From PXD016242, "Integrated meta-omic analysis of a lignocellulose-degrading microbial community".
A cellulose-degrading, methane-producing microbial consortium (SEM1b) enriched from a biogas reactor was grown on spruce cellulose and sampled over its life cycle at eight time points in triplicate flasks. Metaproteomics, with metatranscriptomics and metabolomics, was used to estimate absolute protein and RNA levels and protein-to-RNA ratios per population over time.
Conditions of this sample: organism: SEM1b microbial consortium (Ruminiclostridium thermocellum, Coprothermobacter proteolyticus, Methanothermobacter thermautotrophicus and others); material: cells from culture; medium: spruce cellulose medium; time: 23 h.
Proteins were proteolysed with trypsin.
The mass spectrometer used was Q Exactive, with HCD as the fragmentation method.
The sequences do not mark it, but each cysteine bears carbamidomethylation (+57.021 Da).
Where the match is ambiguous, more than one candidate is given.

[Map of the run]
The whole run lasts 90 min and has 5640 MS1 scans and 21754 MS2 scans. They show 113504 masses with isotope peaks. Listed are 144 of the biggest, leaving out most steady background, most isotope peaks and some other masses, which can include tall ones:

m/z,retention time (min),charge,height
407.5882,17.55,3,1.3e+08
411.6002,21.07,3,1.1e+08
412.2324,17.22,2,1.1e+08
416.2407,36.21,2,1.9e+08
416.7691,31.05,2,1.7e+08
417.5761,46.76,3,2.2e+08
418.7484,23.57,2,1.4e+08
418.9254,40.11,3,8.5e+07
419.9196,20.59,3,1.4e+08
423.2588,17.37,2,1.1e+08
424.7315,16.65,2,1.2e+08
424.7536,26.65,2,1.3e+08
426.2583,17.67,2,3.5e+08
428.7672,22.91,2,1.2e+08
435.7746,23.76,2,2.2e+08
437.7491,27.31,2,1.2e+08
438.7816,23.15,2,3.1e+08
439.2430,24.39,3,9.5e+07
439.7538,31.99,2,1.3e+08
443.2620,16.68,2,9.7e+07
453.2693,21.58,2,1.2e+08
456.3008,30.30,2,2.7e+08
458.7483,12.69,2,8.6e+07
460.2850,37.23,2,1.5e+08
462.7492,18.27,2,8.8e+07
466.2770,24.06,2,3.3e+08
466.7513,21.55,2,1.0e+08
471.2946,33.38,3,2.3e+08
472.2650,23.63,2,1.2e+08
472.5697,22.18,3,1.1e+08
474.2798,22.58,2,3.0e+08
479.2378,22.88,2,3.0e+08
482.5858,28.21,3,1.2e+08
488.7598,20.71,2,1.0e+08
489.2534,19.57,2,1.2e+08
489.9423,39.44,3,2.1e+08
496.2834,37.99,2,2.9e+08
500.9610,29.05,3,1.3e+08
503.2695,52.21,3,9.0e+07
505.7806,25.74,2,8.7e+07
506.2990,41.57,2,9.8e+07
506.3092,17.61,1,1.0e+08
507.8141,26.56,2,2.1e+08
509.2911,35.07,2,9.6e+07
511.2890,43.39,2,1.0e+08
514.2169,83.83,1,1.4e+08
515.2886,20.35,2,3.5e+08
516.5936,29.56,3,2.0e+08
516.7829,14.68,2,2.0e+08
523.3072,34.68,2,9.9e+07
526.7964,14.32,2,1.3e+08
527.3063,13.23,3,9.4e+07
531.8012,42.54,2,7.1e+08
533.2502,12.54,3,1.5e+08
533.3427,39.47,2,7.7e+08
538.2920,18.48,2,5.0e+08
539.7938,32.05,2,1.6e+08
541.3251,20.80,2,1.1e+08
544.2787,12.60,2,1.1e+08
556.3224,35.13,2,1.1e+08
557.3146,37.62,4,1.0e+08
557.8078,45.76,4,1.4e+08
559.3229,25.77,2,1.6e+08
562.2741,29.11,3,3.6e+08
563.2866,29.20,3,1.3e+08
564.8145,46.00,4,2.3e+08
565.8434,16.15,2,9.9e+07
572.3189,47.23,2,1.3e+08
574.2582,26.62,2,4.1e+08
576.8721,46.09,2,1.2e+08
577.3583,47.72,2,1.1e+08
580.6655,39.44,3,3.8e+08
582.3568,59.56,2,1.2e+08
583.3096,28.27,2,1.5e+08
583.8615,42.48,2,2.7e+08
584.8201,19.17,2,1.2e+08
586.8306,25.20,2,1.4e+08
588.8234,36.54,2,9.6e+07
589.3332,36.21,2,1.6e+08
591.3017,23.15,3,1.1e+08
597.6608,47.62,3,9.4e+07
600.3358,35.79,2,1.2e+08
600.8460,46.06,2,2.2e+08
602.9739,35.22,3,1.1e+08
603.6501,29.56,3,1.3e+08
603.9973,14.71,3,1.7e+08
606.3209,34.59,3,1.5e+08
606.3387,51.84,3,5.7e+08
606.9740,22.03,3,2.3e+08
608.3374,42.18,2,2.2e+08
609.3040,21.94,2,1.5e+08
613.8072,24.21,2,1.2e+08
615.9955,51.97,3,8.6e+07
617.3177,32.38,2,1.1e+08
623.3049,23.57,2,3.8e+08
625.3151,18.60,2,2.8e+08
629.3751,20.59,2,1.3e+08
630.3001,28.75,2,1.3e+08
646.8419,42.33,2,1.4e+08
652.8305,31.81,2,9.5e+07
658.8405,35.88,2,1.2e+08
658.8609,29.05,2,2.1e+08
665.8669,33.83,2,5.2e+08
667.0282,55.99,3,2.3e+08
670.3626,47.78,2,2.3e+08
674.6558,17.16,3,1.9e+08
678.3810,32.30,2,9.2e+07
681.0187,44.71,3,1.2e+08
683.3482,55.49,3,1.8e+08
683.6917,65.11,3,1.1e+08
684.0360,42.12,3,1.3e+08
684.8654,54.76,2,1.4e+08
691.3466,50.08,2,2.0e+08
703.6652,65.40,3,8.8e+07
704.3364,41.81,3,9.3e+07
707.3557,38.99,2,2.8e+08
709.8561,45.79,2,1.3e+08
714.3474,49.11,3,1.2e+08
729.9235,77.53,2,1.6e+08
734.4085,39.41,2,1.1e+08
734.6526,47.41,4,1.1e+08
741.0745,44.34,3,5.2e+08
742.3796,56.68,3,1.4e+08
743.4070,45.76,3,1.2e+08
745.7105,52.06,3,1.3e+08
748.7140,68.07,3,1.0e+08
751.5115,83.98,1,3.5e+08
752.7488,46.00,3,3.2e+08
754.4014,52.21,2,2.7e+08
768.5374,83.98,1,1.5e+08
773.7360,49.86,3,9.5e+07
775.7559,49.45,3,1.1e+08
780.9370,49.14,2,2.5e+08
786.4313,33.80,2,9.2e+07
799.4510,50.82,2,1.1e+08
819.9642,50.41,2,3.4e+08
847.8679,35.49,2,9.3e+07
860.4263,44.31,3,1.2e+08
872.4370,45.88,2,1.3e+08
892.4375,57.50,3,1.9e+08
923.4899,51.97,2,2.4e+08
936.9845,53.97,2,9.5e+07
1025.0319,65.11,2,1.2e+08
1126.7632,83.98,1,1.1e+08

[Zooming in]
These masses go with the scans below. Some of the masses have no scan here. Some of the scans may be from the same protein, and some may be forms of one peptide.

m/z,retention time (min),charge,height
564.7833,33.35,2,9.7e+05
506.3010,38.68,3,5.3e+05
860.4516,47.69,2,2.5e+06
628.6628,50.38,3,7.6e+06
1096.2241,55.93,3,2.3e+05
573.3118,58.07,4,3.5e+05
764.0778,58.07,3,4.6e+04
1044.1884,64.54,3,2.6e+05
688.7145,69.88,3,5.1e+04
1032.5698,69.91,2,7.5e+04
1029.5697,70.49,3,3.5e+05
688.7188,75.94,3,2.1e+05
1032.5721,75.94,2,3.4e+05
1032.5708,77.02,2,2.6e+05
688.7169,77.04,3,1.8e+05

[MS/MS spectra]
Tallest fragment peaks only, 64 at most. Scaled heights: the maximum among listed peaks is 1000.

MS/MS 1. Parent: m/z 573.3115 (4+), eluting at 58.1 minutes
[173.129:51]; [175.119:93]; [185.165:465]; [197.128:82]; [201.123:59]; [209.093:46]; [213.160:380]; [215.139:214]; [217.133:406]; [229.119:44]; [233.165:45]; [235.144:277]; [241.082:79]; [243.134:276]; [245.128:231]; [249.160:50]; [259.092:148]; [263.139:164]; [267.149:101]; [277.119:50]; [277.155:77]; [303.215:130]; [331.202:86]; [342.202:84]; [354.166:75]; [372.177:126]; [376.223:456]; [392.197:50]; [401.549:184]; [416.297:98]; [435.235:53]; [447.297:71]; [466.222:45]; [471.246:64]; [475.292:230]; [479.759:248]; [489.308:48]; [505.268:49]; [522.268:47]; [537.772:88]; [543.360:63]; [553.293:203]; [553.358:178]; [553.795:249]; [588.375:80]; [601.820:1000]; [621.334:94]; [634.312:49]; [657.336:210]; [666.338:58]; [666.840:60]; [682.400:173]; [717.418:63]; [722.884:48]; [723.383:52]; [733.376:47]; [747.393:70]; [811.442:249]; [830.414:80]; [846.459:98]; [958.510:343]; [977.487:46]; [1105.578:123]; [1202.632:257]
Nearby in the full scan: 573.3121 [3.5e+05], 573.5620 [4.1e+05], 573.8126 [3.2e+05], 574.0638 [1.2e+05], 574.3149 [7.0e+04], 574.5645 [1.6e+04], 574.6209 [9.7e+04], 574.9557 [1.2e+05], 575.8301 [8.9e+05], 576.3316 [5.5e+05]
Candidates:
- VLYVIEELEPFFEEHIRK 0.99
Source protein: Indolepyruvate oxidoreductase subunit IorA (Cthe_0613, A3DD19, Acetivibrio thermocellus)
Peak assignments: y9++ at 601.820; a2 at 185.165; b3 at 376.223; internal-PF-CO at 217.133; b2 at 213.160; y7 at 958.510; internal-YV-CO at 235.144; internal-IE at 243.134; y9 at 1202.632; y6 at 811.442; y8++ 13C at 553.795; y7++ at 479.759; internal-PF at 245.128; b4 at 475.292; internal-IE-CO at 215.139; y10-H2O++ at 657.336; y8++ at 553.293; y9+++ at 401.549; y4 at 553.358; y5 at 682.400; internal-YV at 263.139; internal-EE at 259.092; y2 at 303.215; internal-IEE at 372.177; y8 at 1105.578; y3 at 416.297; b7 at 846.459; internal-VIE at 342.202; b5 at 588.375; internal-EE-H2O at 241.082; internal-LY at 277.155; internal-IEE-H2O at 354.166; a4 at 447.297; y7-NH3++ at 471.246; b6 at 717.418; y10++ 13C at 666.840; y10++ at 666.338; y11++ 13C at 723.383; internal-FE at 277.119; internal-LY-CO at 249.160; internal-PFF at 392.197; internal-YVIE at 505.268; internal-LYVI at 489.308; y11++ at 722.884

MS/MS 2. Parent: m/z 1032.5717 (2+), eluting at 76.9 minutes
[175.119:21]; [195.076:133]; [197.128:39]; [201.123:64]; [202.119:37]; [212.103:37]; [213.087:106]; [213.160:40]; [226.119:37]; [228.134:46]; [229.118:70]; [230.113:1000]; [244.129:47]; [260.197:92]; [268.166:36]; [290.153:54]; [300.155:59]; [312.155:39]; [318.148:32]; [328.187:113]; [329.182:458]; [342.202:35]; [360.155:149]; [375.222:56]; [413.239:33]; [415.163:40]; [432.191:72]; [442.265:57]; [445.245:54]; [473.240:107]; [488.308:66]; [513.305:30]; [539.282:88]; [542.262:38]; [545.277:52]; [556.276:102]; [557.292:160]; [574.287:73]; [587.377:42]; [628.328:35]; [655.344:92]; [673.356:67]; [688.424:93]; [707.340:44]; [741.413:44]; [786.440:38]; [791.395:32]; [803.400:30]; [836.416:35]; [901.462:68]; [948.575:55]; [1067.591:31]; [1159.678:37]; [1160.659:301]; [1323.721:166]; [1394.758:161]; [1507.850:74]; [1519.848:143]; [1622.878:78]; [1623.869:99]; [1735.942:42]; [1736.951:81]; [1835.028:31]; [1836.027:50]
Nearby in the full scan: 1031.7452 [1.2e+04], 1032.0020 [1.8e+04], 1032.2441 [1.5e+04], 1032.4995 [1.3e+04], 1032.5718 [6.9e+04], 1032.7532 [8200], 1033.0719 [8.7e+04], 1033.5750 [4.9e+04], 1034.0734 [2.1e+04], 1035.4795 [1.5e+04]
Candidates:
- TQVLDIAYPDFITVLN(deam)KL 0.99
Source protein: 3-phosphoshikimate 1-carboxyvinyltransferase (aroA, A3DGD9, Acetivibrio thermocellus)
Peak assignments: b2 at 230.113; b3 at 329.182; y10 at 1160.659; y11 at 1323.721; y12 at 1394.758; b5 at 557.292; internal-PDF at 360.155; internal-VLD at 328.187; internal-PDFI at 473.240; b2-NH3 at 213.087; y14 13C at 1623.869; y6 at 688.424; y2 at 260.197; b5-H2O at 539.282; y15 13C at 1736.951; y14 at 1622.878; y13 at 1507.850; internal-PDFIT at 574.287; internal-LD at 229.118; internal-PDFITV at 673.356; y4 at 488.308; internal-TV at 201.123; internal-DIA at 300.155; b4 at 442.265; y3 at 375.222; y8 at 948.575; internal-IAYP at 445.245; y16 13C at 1836.027; internal-N(deam)K at 244.129; internal-QV at 228.134; b7 at 741.413; y15 at 1735.942; y5 at 587.377; internal-VL at 213.160; b3-NH3 at 312.155; b2-H2O at 212.103; a2 at 202.119; internal-LDI at 342.202; internal-LDIA at 413.239; y16 at 1835.028

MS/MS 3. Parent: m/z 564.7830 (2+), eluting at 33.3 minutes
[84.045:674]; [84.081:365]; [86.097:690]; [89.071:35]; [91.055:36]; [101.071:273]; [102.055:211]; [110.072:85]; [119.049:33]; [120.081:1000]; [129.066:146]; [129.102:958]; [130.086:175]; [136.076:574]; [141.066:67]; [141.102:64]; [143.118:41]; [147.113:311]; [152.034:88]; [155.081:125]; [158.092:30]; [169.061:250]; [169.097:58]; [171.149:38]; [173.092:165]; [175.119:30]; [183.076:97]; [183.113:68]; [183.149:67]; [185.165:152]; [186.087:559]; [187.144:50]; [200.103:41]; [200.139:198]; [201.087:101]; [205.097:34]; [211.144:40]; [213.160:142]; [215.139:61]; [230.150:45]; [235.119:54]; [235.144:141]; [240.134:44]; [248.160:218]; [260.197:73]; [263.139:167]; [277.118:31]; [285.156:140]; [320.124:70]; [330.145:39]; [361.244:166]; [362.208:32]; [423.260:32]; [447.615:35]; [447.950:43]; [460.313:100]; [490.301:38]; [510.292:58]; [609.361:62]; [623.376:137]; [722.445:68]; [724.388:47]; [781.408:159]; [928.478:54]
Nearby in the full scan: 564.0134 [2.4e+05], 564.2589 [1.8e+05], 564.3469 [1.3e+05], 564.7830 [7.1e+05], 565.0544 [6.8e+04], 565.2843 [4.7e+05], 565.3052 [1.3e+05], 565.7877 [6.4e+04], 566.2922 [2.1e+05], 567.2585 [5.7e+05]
Candidates:
- EAFGDVSYLK 0.99
Source protein: Indolepyruvate oxidoreductase subunit IorA (Cthe_0613, A3DD19, Acetivibrio thermocellus)
Peak assignments: immonium F at 120.081; y1-H2O at 129.102; immonium L/I at 86.097; immonium E-H2O at 84.045; immonium Y at 136.076; immonium K-NH3 at 84.081; y1 at 147.113; a1 at 102.055; y1-NH3 at 130.086; a2 at 173.092; y7 at 781.408; b2 at 201.087; b2-H2O at 183.076; y2 at 260.197; internal-FGD at 320.124; y5 at 609.361; y4 at 510.292; y8 at 928.478; y6 at 724.388; b3-H2O at 330.145; y3 at 423.260

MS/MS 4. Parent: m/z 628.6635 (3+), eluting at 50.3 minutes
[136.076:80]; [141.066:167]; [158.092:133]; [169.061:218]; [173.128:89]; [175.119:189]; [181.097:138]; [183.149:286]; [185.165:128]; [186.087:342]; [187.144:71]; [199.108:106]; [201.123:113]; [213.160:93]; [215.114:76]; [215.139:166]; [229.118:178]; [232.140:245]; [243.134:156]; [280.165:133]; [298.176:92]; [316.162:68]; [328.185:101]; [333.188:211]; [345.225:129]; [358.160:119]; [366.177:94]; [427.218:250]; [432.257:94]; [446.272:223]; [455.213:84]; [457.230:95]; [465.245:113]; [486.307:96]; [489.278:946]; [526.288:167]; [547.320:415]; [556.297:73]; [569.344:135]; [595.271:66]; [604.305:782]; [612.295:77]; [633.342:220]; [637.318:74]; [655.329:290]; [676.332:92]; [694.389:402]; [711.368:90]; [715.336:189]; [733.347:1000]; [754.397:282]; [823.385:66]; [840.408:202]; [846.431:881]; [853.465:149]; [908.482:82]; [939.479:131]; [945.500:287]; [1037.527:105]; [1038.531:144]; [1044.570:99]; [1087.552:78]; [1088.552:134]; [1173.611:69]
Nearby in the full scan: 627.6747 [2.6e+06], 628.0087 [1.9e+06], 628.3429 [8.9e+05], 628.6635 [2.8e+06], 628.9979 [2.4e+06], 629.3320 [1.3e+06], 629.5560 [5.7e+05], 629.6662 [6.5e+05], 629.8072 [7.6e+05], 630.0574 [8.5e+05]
Candidates: unassigned

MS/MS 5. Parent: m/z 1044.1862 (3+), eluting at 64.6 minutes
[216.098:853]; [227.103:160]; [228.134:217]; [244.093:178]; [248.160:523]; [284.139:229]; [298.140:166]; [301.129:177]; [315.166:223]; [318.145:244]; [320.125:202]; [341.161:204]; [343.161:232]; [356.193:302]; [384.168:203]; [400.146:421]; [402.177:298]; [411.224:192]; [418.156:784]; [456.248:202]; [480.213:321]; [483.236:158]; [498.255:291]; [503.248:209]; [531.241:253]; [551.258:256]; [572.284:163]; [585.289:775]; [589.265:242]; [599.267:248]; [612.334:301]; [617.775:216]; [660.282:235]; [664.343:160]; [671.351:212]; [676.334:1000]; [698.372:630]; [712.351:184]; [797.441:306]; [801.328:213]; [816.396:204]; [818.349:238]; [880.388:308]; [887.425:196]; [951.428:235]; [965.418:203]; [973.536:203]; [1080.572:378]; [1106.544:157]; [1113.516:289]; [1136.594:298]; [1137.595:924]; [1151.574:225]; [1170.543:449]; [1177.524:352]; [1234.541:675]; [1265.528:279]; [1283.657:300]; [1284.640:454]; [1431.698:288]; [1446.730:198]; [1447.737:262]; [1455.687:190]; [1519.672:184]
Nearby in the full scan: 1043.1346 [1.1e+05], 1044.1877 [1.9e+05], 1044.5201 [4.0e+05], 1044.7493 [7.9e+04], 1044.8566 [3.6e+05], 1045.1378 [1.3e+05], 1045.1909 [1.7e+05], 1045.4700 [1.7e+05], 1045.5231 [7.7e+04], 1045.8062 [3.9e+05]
Candidates:
- WNTVAVITDGTAVLGLGDIGPEAGM(ox)PVM(ox)EGK 0.90
Source protein: NAD-dependent malic enzyme (Cst_c27250, L7VN81, Thermoclostridium stercorarium)
Peak assignments: y6 at 676.334; y12 at 1234.541; y12-CH4SO at 1170.543; y11 at 1177.524; y4 at 480.213; y8 at 880.388; y6-CH4SO at 612.334; b3 at 402.177; y11++ at 589.265; y9 at 951.428; internal-GLGD at 343.161; y3-H2O at 315.166; internal-GLG at 228.134; y12++ at 617.775; b6 at 671.351; y8-CH4SO at 816.396; b3-H2O at 384.168; y9-CH4SO at 887.425; y15-CH4SO at 1455.687; y15 at 1519.672; b2 at 301.129; internal-PEA at 298.140; b5 at 572.284; b4-H2O at 483.236

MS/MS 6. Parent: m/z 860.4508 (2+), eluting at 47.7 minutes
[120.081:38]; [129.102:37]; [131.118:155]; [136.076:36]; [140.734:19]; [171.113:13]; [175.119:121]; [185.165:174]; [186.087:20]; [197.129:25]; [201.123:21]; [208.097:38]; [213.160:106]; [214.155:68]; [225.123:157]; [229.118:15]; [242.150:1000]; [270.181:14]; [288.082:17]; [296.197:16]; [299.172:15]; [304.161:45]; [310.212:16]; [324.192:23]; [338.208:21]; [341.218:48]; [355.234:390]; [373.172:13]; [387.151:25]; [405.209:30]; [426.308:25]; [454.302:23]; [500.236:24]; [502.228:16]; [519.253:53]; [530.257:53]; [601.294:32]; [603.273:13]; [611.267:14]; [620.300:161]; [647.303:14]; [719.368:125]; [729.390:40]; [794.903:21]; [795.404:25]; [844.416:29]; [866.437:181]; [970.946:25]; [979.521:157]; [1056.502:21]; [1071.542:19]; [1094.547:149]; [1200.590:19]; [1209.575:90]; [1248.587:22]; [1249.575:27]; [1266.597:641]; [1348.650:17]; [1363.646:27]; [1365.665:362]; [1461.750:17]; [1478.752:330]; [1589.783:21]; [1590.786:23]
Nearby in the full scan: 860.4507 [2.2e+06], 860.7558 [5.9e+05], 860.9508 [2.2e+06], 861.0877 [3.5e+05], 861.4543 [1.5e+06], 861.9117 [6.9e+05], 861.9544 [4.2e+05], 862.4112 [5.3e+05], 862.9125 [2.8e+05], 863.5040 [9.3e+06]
Candidates:
- IQLVGDDLFVTNTER 0.99
Source protein: Enolase (eno, L7VLP4, Thermoclostridium stercorarium)
Peak assignments: b2 at 242.150; y11 at 1266.597; b3 at 355.234; y12 at 1365.665; y13 at 1478.752; y7 at 866.437; internal-LV-CO at 185.165; y5 at 620.300; b2-NH3 at 225.123; y8 at 979.521; y9 at 1094.547; y6 at 719.368; y1 at 175.119; internal-LV at 213.160; y10 at 1209.575; a2 at 214.155; y4 at 519.253; internal-QLV at 341.218; y2 at 304.161; immonium F at 120.081; y3 at 405.209; y11-NH3 at 1249.575; internal-VGDD at 387.151; a4 at 426.308; y14-H2O++ 13C at 795.404; b4 at 454.302; y14-NH3 13C at 1590.786; y11-H2O at 1248.587; internal-VT at 201.123; y14-H2O++ at 794.903; b3-NH3 at 338.208; y14-NH3 at 1589.783; internal-GDD at 288.082; y12-NH3 at 1348.650; y4-NH3 at 502.228; internal-DL at 229.118; internal-LVG at 270.181; y5-NH3 at 603.273

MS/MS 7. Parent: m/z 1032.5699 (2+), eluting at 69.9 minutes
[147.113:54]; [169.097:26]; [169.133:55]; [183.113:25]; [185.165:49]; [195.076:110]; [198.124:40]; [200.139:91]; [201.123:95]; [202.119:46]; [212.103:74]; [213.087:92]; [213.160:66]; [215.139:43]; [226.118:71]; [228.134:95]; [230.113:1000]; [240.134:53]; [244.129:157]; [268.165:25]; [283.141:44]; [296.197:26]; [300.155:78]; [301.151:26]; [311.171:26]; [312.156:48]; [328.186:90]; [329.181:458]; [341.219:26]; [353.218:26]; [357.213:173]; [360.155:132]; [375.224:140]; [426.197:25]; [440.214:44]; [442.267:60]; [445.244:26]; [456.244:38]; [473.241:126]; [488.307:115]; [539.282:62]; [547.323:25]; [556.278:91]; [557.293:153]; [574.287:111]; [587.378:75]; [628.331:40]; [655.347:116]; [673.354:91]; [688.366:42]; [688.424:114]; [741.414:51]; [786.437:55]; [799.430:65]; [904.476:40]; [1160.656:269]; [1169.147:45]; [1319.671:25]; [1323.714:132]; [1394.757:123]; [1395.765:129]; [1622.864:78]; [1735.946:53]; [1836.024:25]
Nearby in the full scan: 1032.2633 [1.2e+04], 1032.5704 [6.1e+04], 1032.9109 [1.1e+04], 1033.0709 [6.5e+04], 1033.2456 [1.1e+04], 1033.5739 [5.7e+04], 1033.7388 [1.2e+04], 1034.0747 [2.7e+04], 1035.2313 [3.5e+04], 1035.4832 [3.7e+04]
Same precursor as scan 2, but 7 min earlier. Shared peaks include that scan's y4, y5, y6, y10, y11, y12, y14 and y15.
Candidates:
- TQVLDIAYPDFITVLN(deam)KL 0.95
Source protein: 3-phosphoshikimate 1-carboxyvinyltransferase (aroA, A3DGD9, Acetivibrio thermocellus)
Peak assignments: b2 at 230.113; b3 at 329.181; y10 at 1160.656; y3-H2O at 357.213; internal-N(deam)K at 244.129; b5 at 557.293; y3 at 375.224; internal-PDF at 360.155; y11 at 1323.714; y12 13C at 1395.765; internal-PDFI at 473.241; y12 at 1394.757; y4 at 488.307; y6 at 688.424; internal-PDFIT at 574.287; internal-TV at 201.123; internal-QV at 228.134; b2-NH3 at 213.087; internal-QV-CO at 200.139; internal-PDFITV at 673.354; internal-VLD at 328.186; internal-DIA at 300.155; y14 at 1622.864; y5 at 587.378; b2-H2O at 212.103; internal-VL at 213.160; b5-H2O at 539.282; b4 at 442.267; y15 at 1735.946; b7 at 741.414; internal-VL-CO at 185.165; b3-NH3 at 312.156; a2 at 202.119; internal-IT at 215.139; b8 at 904.476; internal-QVLD at 456.244; internal-QVL at 341.219; internal-IAYP at 445.244; b3-H2O at 311.171; internal-TV-H2O at 183.113

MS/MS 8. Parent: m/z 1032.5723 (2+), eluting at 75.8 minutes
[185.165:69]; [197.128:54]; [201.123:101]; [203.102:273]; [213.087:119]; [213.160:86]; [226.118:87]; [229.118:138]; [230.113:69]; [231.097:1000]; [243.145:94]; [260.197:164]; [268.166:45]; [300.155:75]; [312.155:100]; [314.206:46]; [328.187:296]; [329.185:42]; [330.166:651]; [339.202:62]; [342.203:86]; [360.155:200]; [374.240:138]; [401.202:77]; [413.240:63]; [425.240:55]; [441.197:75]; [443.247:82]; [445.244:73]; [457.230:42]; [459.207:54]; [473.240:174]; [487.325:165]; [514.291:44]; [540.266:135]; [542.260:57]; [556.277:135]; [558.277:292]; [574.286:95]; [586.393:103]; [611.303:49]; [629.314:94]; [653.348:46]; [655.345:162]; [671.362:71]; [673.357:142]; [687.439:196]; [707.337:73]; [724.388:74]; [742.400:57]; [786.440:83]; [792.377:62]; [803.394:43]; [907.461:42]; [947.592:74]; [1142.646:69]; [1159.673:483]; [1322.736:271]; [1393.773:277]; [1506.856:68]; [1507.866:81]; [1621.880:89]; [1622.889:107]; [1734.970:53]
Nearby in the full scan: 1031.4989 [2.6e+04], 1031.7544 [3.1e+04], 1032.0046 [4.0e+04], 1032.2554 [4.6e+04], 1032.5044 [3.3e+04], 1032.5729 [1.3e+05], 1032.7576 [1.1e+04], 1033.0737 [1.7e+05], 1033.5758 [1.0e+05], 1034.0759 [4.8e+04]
Candidates:
- TQ(deam)VLDIAYPDFITVLNKL 0.95
Source protein: 3-phosphoshikimate 1-carboxyvinyltransferase (aroA, A3DGD9, Acetivibrio thermocellus)
Peak assignments: b2 at 231.097; b3 at 330.166; y10 at 1159.673; internal-VLD at 328.187; b5 at 558.277; y12 at 1393.773; a2 at 203.102; y11 at 1322.736; internal-PDF at 360.155; y6 at 687.439; internal-PDFI at 473.240; y4 at 487.325; y2 at 260.197; internal-PDFITV at 673.357; internal-Q(deam)V at 229.118; y3 at 374.240; b5-H2O at 540.266; b2-H2O at 213.087; y14 13C at 1622.889; y5 at 586.393; internal-TV at 201.123; b3-H2O at 312.155; internal-PDFIT at 574.286; internal-NK at 243.145; y14 at 1621.880; internal-VL at 213.160; internal-Q(deam)VL at 342.203; b4 at 443.247; y13 13C at 1507.866; internal-DIA at 300.155; y8 at 947.592; b7-H2O at 724.388; internal-IAYP at 445.244; b6 at 671.362; y10-NH3 at 1142.646; internal-VL-CO at 185.165; y13 at 1506.856; internal-LDIA at 413.240; b7 at 742.400; b4-H2O at 425.240; y15 at 1734.970; b6-H2O at 653.348; internal-ITV at 314.206; internal-Q(deam)VLD at 457.230

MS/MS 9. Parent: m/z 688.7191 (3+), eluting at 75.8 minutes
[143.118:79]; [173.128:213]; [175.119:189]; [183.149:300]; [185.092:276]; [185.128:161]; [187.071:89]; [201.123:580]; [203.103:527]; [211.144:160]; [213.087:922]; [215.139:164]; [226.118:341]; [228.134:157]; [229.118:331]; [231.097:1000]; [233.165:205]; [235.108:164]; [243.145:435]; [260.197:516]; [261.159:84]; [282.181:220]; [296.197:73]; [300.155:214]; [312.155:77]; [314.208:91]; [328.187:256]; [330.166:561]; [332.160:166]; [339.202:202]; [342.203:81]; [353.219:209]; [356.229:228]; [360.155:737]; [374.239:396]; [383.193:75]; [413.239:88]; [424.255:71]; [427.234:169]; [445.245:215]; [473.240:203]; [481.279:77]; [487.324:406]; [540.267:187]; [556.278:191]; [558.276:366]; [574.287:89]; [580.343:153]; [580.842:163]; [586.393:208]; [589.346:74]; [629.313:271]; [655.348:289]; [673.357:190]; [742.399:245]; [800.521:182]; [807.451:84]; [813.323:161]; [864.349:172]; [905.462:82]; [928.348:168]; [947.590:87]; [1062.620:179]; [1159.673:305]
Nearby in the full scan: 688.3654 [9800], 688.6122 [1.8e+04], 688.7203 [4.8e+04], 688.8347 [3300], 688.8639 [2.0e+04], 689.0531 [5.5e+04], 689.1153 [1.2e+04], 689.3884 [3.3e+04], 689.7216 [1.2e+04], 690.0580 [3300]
The same neutral mass as scan 8, at another charge and at about the same time. Recurring here: that scan's b5, b7, y2, y3, y4, y5, y8 and y10.
Candidates:
- TQ(deam)VLDIAYPDFITVLNKL 0.98
Source protein: 3-phosphoshikimate 1-carboxyvinyltransferase (aroA, A3DGD9, Acetivibrio thermocellus)
Peak assignments: b2 at 231.097; b2-H2O at 213.087; internal-PDF at 360.155; internal-TV at 201.123; b3 at 330.166; a2 at 203.103; y2 at 260.197; internal-NK at 243.145; y4 at 487.324; y3 at 374.239; b5 at 558.276; internal-Q(deam)V at 229.118; y10 at 1159.673; internal-VLD at 328.187; b7 at 742.399; y3-H2O at 356.229; internal-IAYP at 445.245; internal-DIA at 300.155; internal-TV-CO at 173.128; y5 at 586.393; internal-FI-CO at 233.165; internal-PDFI at 473.240; internal-PDFITV at 673.357; b5-H2O at 540.267; y7 at 800.521; y9 at 1062.620; internal-AYP at 332.160; internal-IT at 215.139; internal-AY at 235.108; y10++ 13C at 580.842; internal-IA at 185.128; internal-LN at 228.134; y10++ at 580.343; internal-ITV at 314.208; internal-PDFIT at 574.287; internal-LDIA at 413.239; y8 at 947.590; internal-FI at 261.159; b8 at 905.462; internal-Q(deam)VL at 342.203; b3-H2O at 312.155; internal-ITV-H2O at 296.197

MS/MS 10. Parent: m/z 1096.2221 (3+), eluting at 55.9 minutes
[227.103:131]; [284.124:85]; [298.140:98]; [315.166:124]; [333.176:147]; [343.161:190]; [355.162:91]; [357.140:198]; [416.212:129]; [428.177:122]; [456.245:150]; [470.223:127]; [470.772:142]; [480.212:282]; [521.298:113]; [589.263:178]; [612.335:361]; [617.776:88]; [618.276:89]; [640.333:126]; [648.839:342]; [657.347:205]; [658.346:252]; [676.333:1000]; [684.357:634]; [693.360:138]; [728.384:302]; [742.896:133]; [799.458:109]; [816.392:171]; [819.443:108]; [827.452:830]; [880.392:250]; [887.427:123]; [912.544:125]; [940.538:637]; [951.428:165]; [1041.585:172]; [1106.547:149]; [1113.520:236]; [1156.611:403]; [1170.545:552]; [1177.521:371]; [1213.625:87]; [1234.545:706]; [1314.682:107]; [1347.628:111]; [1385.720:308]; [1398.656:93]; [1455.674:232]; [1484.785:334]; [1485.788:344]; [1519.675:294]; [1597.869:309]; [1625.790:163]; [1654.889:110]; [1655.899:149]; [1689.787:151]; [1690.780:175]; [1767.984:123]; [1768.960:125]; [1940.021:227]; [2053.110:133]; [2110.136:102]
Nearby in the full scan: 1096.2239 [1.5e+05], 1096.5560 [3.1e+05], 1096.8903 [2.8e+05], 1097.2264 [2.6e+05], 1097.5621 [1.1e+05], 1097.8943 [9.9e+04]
Compared with scan 5, this peptide measures about 156.11 Da heavier. The peaks in common include that scan's y6, y8, y9, y11, y11++, y12, y12++ and y15. Moved by the same mass: that scan's b5 to 728.384 (b6 here), b6 to 827.452 (b7 here).
Candidates:
- RWNTVAVITDGTAVLGLGDIGPEAGM(ox)PVM(ox)EGK 0.99
Source protein: NAD-dependent malic enzyme (Cst_c27250, L7VN81, Thermoclostridium stercorarium)
Peak assignments: y6 at 676.333; b7 at 827.452; y12 at 1234.545; b8 at 940.538; b13-H2O++ at 684.357; y12-CH4SO at 1170.545; b10 at 1156.611; y11 at 1177.521; y6-CH4SO at 612.335; b14 13C at 1485.788; b12-H2O++ at 648.839; b14 at 1484.785; b15 at 1597.869; b13 at 1385.720; b6 at 728.384; y15 at 1519.675; y4 at 480.212; y8 at 880.392; y11-CH4SO at 1113.520; y15-CH4SO at 1455.674; b19 at 1940.021; b5 at 657.347; internal-GLGD at 343.161; y11++ at 589.263; y17 13C at 1690.780; b9 at 1041.585; y8-CH4SO at 816.392; y9 at 951.428; y17-CH4SO at 1625.790; y17 at 1689.787; b16 13C at 1655.899; y3 at 333.176; b8++ at 470.772; b13++ at 693.360; b20 at 2053.110; b14++ at 742.896; internal-PE at 227.103; y4-CH4SO at 416.212; a8 at 912.544; y3-H2O at 315.166; b17 at 1767.984; y9-CH4SO at 887.427; b9++ at 521.298; y13 at 1347.628; b16 at 1654.889; a7 at 799.458; b16-NH3++ at 819.443; b12 at 1314.682; b21 at 2110.136; internal-PEA at 298.140; y14-CH4SO at 1398.656; internal-GPEA at 355.162; y12++ 13C at 618.276; y12++ at 617.776; b11 at 1213.625; internal-GPE at 284.124

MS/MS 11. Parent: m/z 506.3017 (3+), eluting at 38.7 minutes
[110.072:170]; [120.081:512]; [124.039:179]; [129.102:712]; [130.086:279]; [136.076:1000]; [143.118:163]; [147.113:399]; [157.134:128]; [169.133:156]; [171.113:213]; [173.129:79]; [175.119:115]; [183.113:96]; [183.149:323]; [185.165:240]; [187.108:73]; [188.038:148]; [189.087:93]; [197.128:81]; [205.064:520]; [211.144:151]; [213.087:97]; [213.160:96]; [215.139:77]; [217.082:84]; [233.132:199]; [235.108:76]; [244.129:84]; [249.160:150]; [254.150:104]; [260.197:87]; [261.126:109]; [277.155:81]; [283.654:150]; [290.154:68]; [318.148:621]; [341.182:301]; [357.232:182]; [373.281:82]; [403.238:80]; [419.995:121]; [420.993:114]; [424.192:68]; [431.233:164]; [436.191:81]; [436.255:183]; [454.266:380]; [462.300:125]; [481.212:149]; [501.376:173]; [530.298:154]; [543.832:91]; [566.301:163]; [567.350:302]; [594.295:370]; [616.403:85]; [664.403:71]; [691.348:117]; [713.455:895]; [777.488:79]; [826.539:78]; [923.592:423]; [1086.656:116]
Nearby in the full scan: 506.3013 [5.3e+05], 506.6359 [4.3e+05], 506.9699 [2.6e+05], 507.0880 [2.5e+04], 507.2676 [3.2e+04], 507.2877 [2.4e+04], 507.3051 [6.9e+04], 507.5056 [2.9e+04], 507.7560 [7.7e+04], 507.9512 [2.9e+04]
Candidates:
- LGM(ox)IYPLPDKLIK 0.99
Source protein: Indolepyruvate oxidoreductase subunit IorA (Cthe_0613, A3DD19, Acetivibrio thermocellus)
Peak assignments: immonium Y at 136.076; y6 at 713.455; y1-H2O at 129.102; b3 at 318.148; internal-GM(ox) at 205.064; y8 at 923.592; y1 at 147.113; internal-LPDK at 454.266; b5 at 594.295; internal-PL-CO at 183.149; internal-PDKLI at 567.350; internal-PDK at 341.182; y1-NH3 at 130.086; b2 at 171.113; internal-M(ox)I-CO at 233.132; y6++ at 357.232; y4 at 501.376; b4 at 431.233; a5 at 566.301; a2 at 143.118; b5-CH4SO at 530.298; internal-PL at 211.144; internal-IY-CO at 249.160; internal-GM(ox)IY at 481.212; y8++ at 462.300; b6 at 691.348; y9 at 1086.656; internal-M(ox)I at 261.126; b3-CH4SO at 254.150; internal-PD at 213.087; y9++ at 543.832; y2 at 260.197; y5 at 616.403; internal-DK at 244.129; y3 at 373.281; internal-IY at 277.155; a4 at 403.238; y7 at 826.539; internal-PLPDKL at 664.403; a3 at 290.154; internal-M(ox)IY at 424.192

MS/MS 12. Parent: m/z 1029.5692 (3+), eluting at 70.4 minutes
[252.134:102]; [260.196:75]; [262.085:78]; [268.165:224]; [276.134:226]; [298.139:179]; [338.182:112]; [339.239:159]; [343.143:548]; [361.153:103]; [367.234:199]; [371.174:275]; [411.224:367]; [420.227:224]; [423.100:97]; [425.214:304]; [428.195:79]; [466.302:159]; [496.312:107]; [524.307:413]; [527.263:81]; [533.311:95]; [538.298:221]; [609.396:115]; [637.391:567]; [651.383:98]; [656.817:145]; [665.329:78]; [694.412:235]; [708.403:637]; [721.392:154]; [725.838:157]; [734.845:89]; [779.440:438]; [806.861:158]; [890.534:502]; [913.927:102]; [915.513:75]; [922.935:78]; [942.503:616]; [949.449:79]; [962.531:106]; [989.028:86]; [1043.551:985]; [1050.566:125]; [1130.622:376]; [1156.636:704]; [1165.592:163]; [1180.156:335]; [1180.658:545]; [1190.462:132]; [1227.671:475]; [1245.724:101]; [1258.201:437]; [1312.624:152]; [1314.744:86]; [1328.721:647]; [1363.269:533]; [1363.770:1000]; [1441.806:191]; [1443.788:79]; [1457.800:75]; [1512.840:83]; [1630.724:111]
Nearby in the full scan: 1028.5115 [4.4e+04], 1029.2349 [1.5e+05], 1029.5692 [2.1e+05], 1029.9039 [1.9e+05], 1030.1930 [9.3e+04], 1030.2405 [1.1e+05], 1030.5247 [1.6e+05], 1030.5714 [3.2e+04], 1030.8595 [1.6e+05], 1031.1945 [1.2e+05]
Candidates: not identified

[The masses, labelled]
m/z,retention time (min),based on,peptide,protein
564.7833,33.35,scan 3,EAFGDVSYLK,Indolepyruvate oxidoreductase subunit IorA (A3DD19)
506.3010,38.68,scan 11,LGM(ox)IYPLPDKLIK,Indolepyruvate oxidoreductase subunit IorA (A3DD19)
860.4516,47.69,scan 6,IQLVGDDLFVTNTER,eno
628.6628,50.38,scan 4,no label,-
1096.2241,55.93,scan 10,RWNTVAVITDGTAVLGLGDIGPEAGM(ox)PVM(ox)EGK,NAD-dependent malic enzyme (L7VN81)
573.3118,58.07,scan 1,VLYVIEELEPFFEEHIRK,Indolepyruvate oxidoreductase subunit IorA (A3DD19)
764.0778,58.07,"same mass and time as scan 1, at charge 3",VLYVIEELEPFFEEHIRK,Indolepyruvate oxidoreductase subunit IorA (A3DD19)
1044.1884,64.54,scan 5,WNTVAVITDGTAVLGLGDIGPEAGM(ox)PVM(ox)EGK,NAD-dependent malic enzyme (L7VN81)
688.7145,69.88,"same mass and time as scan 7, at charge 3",TQVLDIAYPDFITVLN(deam)KL,aroA
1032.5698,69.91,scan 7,TQVLDIAYPDFITVLN(deam)KL,aroA
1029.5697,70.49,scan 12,no label,-
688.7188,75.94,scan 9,TQ(deam)VLDIAYPDFITVLNKL,aroA
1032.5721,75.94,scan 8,TQ(deam)VLDIAYPDFITVLNKL,aroA
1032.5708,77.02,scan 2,TQVLDIAYPDFITVLN(deam)KL,aroA
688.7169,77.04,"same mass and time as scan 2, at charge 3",TQVLDIAYPDFITVLN(deam)KL,aroA

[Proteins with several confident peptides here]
- Scans 1, 3 and 11: 3 peptides of Indolepyruvate oxidoreductase subunit IorA (Cthe_0613, A3DD19, Acetivibrio thermocellus). These scans cover residues 266-288 and 296-313 of its 601 residues.
- Scans 5 and 10: 2 peptides of NAD-dependent malic enzyme (Cst_c27250, L7VN81, Thermoclostridium stercorarium). These scans cover residues 60-91 of its 390 residues.